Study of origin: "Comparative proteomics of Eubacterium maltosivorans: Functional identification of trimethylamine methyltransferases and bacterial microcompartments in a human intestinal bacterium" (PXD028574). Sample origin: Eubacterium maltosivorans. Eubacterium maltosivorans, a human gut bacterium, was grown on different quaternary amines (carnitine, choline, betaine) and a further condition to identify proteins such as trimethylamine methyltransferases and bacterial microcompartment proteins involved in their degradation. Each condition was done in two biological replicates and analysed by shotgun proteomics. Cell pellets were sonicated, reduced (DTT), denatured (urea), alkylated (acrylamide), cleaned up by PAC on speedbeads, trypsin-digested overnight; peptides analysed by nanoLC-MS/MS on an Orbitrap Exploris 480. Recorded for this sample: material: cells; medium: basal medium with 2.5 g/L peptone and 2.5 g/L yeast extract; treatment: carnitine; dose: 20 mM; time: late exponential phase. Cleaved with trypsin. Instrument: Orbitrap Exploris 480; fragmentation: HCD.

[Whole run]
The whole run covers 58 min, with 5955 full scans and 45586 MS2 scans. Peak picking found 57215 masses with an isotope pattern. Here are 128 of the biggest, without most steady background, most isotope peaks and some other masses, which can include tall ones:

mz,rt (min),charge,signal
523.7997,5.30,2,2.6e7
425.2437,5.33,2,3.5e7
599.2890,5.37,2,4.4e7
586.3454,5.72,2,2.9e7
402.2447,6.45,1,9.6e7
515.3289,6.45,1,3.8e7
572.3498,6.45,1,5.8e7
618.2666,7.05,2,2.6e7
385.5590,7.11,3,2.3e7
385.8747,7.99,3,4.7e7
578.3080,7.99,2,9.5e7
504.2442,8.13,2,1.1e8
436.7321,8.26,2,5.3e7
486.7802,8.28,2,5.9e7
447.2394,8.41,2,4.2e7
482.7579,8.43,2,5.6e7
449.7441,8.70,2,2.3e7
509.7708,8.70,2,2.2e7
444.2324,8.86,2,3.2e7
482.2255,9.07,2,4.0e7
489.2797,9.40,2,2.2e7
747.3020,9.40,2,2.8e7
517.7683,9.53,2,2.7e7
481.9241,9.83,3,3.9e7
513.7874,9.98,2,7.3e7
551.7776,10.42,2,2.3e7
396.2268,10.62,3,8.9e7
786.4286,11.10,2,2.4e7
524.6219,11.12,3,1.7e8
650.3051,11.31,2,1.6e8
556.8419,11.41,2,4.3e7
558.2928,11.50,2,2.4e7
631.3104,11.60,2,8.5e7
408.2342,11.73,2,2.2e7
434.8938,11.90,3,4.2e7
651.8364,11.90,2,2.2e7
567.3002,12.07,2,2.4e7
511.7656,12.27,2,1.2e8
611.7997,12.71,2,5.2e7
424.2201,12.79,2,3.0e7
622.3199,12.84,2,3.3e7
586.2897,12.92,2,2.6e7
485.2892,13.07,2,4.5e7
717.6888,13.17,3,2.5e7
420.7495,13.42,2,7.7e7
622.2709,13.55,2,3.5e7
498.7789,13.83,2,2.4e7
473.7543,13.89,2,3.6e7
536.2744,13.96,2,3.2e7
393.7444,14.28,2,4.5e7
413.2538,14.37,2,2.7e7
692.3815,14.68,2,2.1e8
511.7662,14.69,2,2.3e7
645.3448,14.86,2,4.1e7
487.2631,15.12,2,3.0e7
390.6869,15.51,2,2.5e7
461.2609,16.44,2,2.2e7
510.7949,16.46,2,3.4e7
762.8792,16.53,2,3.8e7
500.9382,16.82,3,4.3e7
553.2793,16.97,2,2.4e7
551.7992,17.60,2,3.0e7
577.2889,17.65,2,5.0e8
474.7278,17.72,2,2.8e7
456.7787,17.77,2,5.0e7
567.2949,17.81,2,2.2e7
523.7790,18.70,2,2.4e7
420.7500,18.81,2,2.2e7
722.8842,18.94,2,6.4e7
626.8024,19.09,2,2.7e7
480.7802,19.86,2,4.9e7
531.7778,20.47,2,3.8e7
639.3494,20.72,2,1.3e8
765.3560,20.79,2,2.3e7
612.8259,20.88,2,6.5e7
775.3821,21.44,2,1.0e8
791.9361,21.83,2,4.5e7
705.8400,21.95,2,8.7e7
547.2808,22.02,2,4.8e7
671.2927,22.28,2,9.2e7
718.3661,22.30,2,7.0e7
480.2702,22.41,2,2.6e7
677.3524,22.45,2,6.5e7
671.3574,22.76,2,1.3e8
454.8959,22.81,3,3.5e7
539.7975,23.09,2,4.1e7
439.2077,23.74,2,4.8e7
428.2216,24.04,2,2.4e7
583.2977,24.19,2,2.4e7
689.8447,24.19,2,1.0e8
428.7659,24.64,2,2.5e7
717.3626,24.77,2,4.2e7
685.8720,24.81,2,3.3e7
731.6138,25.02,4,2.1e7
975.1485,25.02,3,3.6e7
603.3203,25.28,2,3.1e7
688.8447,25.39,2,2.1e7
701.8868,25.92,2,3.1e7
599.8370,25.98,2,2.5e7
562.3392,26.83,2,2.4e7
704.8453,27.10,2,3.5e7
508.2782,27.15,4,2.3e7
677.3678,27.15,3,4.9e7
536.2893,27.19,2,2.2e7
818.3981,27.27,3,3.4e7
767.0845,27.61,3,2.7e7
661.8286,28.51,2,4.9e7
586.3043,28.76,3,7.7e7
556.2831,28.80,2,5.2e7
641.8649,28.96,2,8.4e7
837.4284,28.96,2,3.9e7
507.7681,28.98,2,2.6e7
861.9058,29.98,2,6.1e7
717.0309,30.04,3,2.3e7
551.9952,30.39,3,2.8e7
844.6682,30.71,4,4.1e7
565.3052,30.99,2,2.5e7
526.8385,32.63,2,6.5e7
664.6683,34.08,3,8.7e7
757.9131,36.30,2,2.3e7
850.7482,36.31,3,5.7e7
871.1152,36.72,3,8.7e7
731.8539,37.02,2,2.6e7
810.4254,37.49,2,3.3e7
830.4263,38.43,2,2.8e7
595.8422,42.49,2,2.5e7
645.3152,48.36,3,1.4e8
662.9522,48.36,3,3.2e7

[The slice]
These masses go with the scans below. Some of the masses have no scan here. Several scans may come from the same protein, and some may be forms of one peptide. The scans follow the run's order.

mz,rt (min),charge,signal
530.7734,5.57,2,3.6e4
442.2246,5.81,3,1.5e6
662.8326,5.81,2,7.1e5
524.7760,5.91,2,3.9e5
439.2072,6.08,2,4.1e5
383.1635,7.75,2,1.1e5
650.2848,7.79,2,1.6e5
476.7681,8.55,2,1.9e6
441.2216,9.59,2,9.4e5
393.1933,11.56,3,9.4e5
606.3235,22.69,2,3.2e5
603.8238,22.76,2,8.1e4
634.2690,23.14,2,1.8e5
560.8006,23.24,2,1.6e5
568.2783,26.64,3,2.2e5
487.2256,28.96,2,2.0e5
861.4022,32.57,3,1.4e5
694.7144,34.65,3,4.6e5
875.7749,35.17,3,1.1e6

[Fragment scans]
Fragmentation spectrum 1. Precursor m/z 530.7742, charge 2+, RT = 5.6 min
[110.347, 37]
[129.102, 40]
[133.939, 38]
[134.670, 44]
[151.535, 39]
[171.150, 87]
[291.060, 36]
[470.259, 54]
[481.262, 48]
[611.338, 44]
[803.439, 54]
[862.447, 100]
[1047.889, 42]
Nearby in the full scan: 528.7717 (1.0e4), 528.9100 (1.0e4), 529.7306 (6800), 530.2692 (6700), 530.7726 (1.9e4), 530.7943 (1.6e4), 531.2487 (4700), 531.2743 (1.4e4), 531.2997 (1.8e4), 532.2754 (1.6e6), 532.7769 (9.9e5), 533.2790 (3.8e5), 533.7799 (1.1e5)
Candidate sequences:
  GAEPVHPPEK (confidence 0.60)
Source protein: DUF1015 domain-containing protein (CPZ25_016595, A0A4P9CDU8), if the peptide is right
Ion assignments:
  129.10 y1-H2O
  470.26 y4
  803.44 y7

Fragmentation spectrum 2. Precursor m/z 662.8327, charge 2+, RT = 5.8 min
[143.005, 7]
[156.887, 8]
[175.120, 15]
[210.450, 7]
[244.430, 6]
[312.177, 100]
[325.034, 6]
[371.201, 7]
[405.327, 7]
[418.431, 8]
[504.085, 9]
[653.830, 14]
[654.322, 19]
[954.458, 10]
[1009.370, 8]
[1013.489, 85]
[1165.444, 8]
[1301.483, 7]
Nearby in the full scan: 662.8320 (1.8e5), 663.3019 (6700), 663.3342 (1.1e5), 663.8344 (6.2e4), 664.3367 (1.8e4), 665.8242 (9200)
Candidate sequences:
  VDRPESTLDHR (confidence 0.90)
Source protein: DUF1015 domain-containing protein (CPZ25_016595, A0A4P9CDU8)
Ion assignments:
  175.12 y1
  312.18 y2
  371.20 b3
  653.83 precursor-H2O++
  654.32 precursor-NH3++
  954.46 y8
  1013.49 b9

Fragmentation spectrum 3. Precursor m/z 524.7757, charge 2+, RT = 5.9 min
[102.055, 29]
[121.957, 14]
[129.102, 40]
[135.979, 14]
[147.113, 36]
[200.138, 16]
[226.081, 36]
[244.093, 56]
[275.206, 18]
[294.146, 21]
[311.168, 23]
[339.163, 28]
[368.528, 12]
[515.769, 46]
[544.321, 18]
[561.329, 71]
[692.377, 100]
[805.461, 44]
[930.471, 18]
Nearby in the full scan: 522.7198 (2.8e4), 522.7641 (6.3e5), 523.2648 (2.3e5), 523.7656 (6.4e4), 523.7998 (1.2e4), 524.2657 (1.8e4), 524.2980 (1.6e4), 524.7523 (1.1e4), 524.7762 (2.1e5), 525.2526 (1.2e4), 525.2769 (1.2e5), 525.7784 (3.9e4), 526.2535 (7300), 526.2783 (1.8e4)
Candidate sequences:
  ENIMNTAKK (confidence 0.99)
Source protein: TetR/AcrR family transcriptional regulator (CPZ25_006090, A0A4P9C8E3)
Ion assignments:
  102.06 a1
  129.10 y1-H2O
  147.11 y1
  200.14 int(AK)
  226.08 b2-H2O
  244.09 b2
  275.21 y2
  339.16 b3-H2O
  515.77 precursor-H2O++
  692.38 y6
  805.46 y7

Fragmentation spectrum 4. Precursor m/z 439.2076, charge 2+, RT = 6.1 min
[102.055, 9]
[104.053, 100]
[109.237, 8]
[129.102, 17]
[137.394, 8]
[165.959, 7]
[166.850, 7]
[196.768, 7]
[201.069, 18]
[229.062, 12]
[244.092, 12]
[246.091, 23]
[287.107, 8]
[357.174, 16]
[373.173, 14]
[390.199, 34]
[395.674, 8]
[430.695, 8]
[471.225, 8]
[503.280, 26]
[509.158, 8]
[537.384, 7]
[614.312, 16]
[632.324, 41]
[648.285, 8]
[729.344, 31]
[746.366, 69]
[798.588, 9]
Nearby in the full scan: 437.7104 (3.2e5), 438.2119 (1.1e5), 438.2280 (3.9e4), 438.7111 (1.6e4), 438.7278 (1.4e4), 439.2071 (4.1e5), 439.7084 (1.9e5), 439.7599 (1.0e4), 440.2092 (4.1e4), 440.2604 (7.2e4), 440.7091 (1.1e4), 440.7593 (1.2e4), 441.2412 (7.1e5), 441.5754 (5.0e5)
Candidate sequences:
  MNELNEK (confidence 0.98)
Source protein: MarR family transcriptional regulator (CPZ25_019550, A0A4P9CCP0)
Ion assignments:
  102.06 imm E
  104.05 imm M
  129.10 y1-H2O
  229.06 b2-NH3
  244.09 int(NE)
  246.09 b2
  357.17 int(NEL)
  373.17 y3-NH3
  390.20 y3
  430.70 precursor-NH3++
  503.28 y4
  614.31 y5-H2O
  632.32 y5
  729.34 y6-NH3
  746.37 y6

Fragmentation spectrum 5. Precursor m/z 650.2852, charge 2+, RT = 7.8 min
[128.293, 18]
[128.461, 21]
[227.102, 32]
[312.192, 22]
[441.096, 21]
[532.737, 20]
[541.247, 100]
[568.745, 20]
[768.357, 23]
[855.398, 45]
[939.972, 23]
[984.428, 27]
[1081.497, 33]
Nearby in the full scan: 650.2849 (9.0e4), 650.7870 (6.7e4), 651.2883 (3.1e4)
Candidate sequences:
  MSPESQTNYSR (confidence 0.90)
Source protein: Bifunctional NAD(P)H-hydrate repair enzyme (nnrE, A0A4P9C849)
Ion assignments:
  227.10 int(PE)
  532.74 y9-NH3++
  541.25 y9++
  768.36 y6
  855.40 y7
  984.43 y8
  1081.50 y9

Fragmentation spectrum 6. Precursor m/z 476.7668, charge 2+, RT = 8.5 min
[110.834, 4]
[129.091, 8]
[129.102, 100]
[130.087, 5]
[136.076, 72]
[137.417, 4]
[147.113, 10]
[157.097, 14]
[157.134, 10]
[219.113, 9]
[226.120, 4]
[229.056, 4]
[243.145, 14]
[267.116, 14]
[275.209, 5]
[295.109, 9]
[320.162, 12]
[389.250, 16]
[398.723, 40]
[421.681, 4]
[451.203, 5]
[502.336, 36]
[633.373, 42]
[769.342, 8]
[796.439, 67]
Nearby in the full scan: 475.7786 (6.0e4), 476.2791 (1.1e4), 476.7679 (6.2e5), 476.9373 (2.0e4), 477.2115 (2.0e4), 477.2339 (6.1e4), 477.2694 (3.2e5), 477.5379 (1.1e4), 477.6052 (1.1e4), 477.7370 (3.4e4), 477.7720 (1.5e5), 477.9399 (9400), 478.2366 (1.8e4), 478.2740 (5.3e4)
Candidate sequences:
  GVYMINKK (confidence 0.99)
Source protein: 4Fe-4S dicluster domain-containing protein (CPZ25_018335, A0A4P9CC56)
Ion assignments:
  129.10 a2
  130.09 y1-NH3
  136.08 imm Y
  147.11 y1
  157.10 b2
  243.15 int(NK)
  267.12 int(YM-CO)
  275.21 y2
  295.11 int(YM)
  320.16 b3
  389.25 y3
  398.72 y6++
  451.20 b4
  502.34 y4
  633.37 y5
  796.44 y6

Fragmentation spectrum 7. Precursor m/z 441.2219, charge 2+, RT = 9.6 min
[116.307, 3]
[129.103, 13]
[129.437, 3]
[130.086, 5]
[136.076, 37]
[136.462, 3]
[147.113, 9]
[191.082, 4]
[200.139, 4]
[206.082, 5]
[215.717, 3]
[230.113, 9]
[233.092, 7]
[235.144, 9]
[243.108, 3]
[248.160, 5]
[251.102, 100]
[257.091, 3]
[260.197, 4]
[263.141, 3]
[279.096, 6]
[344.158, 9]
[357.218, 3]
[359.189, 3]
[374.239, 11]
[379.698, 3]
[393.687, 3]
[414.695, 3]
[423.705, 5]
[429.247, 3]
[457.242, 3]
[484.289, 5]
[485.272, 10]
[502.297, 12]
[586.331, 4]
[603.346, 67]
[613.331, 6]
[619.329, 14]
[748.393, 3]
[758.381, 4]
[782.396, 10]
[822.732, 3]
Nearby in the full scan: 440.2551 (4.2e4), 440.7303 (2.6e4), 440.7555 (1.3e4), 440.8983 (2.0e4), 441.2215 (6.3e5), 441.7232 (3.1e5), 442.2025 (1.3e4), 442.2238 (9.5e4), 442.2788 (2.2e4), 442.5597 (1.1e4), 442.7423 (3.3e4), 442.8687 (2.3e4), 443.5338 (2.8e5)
Candidate sequences:
  DYTQNLK (confidence 0.99)
Source protein: Glutamyl-tRNA(Gln) amidotransferase subunit A (gatA, A0A4P9CEA7)
Ion assignments:
  129.10 y1-H2O
  130.09 y1-NH3
  136.08 imm Y
  147.11 y1
  230.11 int(TQ)
  243.11 int(QN)
  251.10 a2
  260.20 y2
  279.10 b2
  344.16 int(TQN)
  357.22 y3-NH3
  374.24 y3
  457.24 int(TQNL)
  484.29 y4-H2O
  485.27 y4-NH3
  502.30 y4
  603.35 y5
  748.39 y6-H2O

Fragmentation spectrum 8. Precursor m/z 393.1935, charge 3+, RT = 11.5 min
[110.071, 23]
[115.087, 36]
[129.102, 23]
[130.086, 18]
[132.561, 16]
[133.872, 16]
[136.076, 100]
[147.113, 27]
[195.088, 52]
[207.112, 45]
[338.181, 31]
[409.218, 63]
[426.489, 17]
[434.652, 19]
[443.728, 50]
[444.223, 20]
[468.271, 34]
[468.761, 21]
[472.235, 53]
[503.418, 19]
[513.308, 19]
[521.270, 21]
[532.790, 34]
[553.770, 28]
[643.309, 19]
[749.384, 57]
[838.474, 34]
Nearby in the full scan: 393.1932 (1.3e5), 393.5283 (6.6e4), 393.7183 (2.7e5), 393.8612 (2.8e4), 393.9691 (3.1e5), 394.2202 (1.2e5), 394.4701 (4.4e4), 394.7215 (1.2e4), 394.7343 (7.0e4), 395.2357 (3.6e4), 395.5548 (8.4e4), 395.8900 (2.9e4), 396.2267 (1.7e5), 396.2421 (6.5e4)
Candidate sequences:
  AYGHDLSC(+71.04)IK (confidence 0.70)
Source protein: 4Fe-4S dicluster domain-containing protein (CPZ25_018335, A0A4P9CC56), if the peptide is right
Ion assignments:
  110.07 imm H
  129.10 y1-H2O
  130.09 y1-NH3
  136.08 imm Y
  147.11 y1
  195.09 int(GH)
  207.11 a2
  443.73 y7++
  472.24 y8++
  521.27 y4
  553.77 y9++
  749.38 y6

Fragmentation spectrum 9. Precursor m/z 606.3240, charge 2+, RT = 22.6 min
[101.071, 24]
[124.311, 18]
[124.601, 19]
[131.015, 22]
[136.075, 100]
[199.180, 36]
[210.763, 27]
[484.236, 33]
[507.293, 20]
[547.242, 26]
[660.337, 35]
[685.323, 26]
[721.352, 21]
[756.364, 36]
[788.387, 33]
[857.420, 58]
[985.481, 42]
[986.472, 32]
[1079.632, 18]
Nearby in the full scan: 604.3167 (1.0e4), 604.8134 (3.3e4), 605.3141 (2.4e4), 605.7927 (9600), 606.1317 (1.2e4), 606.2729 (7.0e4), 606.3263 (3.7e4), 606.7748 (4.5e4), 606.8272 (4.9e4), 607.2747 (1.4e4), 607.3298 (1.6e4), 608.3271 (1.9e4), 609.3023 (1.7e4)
Candidate sequences:
  ILQTAYAFER (confidence 0.90)
Source protein: Glutamyl-tRNA(Gln) amidotransferase subunit A (gatA, A0A4P9CEA7)
Ion assignments:
  101.07 imm Q
  136.08 imm Y
  199.18 a2
  484.24 y8-H2O++
  685.32 y5
  756.36 y6
  857.42 y7
  985.48 y8

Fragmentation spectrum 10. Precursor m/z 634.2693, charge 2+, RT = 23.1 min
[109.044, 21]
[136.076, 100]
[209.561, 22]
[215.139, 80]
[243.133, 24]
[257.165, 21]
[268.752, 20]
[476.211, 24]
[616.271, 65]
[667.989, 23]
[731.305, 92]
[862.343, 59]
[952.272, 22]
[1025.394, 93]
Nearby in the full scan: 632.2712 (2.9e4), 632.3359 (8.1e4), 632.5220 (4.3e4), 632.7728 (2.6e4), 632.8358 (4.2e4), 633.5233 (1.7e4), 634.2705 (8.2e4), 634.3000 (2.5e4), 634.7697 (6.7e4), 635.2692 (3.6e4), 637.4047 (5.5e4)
Candidate sequences:
  EIYMDYYDR (confidence 0.99)
Source protein: TetR/AcrR family transcriptional regulator (CPZ25_006090, A0A4P9C8E3)
Ion assignments:
  136.08 imm Y
  215.14 a2
  243.13 b2
  616.27 y4
  731.31 y5
  862.34 y6
  1025.39 y7

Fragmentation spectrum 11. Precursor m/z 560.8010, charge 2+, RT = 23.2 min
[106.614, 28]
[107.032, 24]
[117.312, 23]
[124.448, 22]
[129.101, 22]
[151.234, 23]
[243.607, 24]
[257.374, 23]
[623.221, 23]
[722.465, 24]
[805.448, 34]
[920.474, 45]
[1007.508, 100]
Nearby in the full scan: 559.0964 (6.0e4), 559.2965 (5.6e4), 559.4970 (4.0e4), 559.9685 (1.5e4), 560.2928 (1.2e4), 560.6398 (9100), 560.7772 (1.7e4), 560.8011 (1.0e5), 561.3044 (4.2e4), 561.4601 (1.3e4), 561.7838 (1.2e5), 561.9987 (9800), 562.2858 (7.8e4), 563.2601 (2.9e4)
Candidate sequences:
  ISDMAEIITK (confidence 0.90)
Source protein: Methionine gamma-lyase family protein (CPZ25_005445, A0A4P9C670)
Ion assignments:
  129.10 y1-H2O
  805.45 y7
  920.47 y8
  1007.51 y9

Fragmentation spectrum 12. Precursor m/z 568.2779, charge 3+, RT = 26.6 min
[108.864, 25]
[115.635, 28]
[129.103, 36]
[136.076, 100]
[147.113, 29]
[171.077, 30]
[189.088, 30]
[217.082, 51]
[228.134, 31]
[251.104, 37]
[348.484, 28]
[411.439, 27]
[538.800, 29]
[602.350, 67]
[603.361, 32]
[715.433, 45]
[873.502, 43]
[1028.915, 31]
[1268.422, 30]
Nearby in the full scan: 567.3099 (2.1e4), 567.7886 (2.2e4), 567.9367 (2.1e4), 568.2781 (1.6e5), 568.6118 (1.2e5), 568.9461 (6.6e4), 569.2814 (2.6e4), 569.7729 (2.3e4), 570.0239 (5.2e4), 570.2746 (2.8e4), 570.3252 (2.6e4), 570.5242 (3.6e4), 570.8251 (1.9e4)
Candidate sequences:
  TDYDYATGTLNIVEK (confidence 0.90)
Source protein: GGGtGRT protein (CPZ25_016665, A0A4V1GMD3)
Ion assignments:
  129.10 y1-H2O
  136.08 imm Y
  147.11 y1
  189.09 a2
  217.08 b2
  228.13 int(LN)
  602.35 y5
  715.43 y6
  873.50 y8

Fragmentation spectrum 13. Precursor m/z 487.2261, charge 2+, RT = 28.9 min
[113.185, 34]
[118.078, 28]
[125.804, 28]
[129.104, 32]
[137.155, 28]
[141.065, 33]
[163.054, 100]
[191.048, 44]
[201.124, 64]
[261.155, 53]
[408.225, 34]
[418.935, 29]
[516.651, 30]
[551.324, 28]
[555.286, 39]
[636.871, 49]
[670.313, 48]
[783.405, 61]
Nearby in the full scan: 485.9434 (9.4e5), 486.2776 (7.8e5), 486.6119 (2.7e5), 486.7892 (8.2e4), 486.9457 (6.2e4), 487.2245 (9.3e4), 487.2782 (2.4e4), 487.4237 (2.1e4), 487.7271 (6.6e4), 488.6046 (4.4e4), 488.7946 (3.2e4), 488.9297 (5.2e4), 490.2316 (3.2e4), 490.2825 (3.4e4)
Candidate sequences:
  SCLDFFNK (confidence 0.99)
Source protein: TetR/AcrR family transcriptional regulator (CPZ25_006090, A0A4P9C8E3)
Ion assignments:
  129.10 y1-H2O
  163.05 a2
  191.05 b2
  261.16 y2
  408.23 y3
  555.29 y4
  670.31 y5
  783.41 y6

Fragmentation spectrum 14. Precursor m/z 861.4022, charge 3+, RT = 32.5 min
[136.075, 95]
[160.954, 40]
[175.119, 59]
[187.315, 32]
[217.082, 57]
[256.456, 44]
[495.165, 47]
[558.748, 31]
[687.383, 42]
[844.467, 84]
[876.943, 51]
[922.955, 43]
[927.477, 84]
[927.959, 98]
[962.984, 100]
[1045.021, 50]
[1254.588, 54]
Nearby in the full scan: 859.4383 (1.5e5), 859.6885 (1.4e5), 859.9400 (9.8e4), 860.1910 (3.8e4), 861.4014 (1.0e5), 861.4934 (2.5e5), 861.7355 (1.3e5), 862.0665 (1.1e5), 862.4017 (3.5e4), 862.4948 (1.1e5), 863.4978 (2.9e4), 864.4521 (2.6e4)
Candidate sequences:
  TDYDYATGTLNIVEKTAYSDGER (confidence 0.90)
Source protein: GGGtGRT protein (CPZ25_016665, A0A4V1GMD3)
Ion assignments:
  136.08 imm Y
  175.12 y1
  217.08 b2
  495.17 b4
  876.94 y16++
  927.48 y17++
  962.98 y18++
  1254.59 y11

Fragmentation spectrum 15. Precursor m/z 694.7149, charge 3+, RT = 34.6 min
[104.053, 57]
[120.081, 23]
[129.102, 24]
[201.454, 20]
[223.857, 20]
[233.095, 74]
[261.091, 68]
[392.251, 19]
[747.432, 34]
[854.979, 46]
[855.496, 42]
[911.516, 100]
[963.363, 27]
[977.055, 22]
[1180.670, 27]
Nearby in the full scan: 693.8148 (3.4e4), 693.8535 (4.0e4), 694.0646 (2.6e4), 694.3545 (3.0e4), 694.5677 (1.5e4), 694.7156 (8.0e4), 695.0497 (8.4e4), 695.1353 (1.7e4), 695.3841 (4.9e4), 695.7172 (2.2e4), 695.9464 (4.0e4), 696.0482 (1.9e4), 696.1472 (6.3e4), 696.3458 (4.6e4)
Candidate sequences:
  MELSQLTVHEINGLIEKK (confidence 0.60)
Source protein: Glutamyl-tRNA(Gln) amidotransferase subunit A (gatA, A0A4P9CEA7), if the peptide is right
Ion assignments:
  104.05 imm M
  129.10 y1-H2O
  233.10 a2
  261.09 b2
  747.43 y13++
  854.98 y15++
  911.52 y16++
  1180.67 y10

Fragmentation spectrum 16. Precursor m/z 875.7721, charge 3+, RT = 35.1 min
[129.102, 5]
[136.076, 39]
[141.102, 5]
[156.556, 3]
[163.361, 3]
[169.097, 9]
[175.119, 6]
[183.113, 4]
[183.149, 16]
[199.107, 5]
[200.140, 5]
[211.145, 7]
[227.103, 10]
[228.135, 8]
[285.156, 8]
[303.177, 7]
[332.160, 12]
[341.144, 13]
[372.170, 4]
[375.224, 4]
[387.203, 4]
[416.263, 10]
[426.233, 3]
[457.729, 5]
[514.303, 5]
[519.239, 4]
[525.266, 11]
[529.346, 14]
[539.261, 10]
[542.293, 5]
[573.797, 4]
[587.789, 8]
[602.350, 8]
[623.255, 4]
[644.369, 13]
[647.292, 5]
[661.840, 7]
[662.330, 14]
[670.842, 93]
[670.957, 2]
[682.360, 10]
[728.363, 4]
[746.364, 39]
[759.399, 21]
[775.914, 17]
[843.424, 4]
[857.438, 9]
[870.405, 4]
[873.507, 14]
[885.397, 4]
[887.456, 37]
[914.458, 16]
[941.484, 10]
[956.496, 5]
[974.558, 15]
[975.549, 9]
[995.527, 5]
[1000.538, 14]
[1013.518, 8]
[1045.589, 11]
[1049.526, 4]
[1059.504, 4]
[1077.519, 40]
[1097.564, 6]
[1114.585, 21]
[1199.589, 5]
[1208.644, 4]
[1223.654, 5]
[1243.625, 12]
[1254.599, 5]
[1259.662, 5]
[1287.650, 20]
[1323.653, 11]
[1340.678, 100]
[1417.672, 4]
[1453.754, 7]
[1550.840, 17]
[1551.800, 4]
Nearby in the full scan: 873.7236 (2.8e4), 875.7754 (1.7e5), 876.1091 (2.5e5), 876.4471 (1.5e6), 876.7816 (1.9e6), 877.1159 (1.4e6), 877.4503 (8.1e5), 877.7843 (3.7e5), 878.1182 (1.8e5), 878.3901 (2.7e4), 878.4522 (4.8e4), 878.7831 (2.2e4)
Candidate sequences:
  INGFTYVKTDYDYATGTLNIVEK (confidence 0.90)
Source protein: GGGtGRT protein (CPZ25_016665, A0A4V1GMD3)
Ion assignments:
  129.10 y1-H2O
  136.08 imm Y
  200.14 a2
  228.14 b2
  285.16 b3
  375.22 y3
  514.30 y10-H2O++
  602.35 y5
  662.33 y12++
  873.51 y8
  956.50 y17-H2O++
  974.56 y9
  1045.59 y10
  1097.56 y19++
  1199.59 y21++
  1208.64 y11
  1323.65 y12
  1417.67 b12
Probably mixed in: M(+15.99)KGWQVPAYPLPENLQDDIIQR (3+, m/z 876.45): y1 175.12, y2 303.18, y3 416.26, b4 519.24, y4 529.35, y5 644.37, b6 746.36, y6 759.40, b7 843.42, y7 887.46, b8 914.46, y8 1000.54, b9 1077.52, y9 1114.59, y10 1243.63, b11 1287.65, y11 1340.68

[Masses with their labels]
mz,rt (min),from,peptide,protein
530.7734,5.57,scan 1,GAEPVHPPEK (uncertain),"DUF1015 domain-containing protein (A0A4P9CDU8), if the peptide is right"
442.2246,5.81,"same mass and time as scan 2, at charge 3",VDRPESTLDHR,DUF1015 domain-containing protein (A0A4P9CDU8)
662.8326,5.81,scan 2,VDRPESTLDHR,DUF1015 domain-containing protein (A0A4P9CDU8)
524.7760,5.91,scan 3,ENIMNTAKK,TetR/AcrR family transcriptional regulator (A0A4P9C8E3)
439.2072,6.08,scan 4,MNELNEK,MarR family transcriptional regulator (A0A4P9CCP0)
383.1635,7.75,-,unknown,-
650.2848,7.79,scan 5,MSPESQTNYSR,nnrE
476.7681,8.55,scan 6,GVYMINKK,4Fe-4S dicluster domain-containing protein (A0A4P9CC56)
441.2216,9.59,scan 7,DYTQNLK,gatA
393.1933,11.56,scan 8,AYGHDLSC(+71.04)IK (uncertain),"4Fe-4S dicluster domain-containing protein (A0A4P9CC56), if the peptide is right"
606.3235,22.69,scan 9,ILQTAYAFER,gatA
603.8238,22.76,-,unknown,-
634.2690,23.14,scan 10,EIYMDYYDR,TetR/AcrR family transcriptional regulator (A0A4P9C8E3)
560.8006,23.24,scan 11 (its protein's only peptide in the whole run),ISDMAEIITK,Methionine gamma-lyase family protein (A0A4P9C670) (rests on one peptide)
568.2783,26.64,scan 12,TDYDYATGTLNIVEK,GGGtGRT protein (A0A4V1GMD3)
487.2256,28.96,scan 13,SCLDFFNK,TetR/AcrR family transcriptional regulator (A0A4P9C8E3)
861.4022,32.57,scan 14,TDYDYATGTLNIVEKTAYSDGER,GGGtGRT protein (A0A4V1GMD3)
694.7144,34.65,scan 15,MELSQLTVHEINGLIEKK (uncertain),"gatA, if the peptide is right"
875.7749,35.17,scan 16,INGFTYVKTDYDYATGTLNIVEK,GGGtGRT protein (A0A4V1GMD3)

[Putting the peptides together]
- Scans 3, 10 and 13: 3 peptides of TetR/AcrR family transcriptional regulator (CPZ25_006090, A0A4P9C8E3). These scans cover residues 14-22, 132-139 and 159-167 of its 218 residues.
- Scans 7 and 9: 2 peptides of Glutamyl-tRNA(Gln) amidotransferase subunit A (gatA, A0A4P9CEA7). These scans cover residues 247-253 and 466-475 of its 487 residues. Scan 15 may belong here too.
- Scans 12, 14 and 16: 3 peptides of GGGtGRT protein (CPZ25_016665, A0A4V1GMD3). These scans cover residues 167-197 of its 332 residues.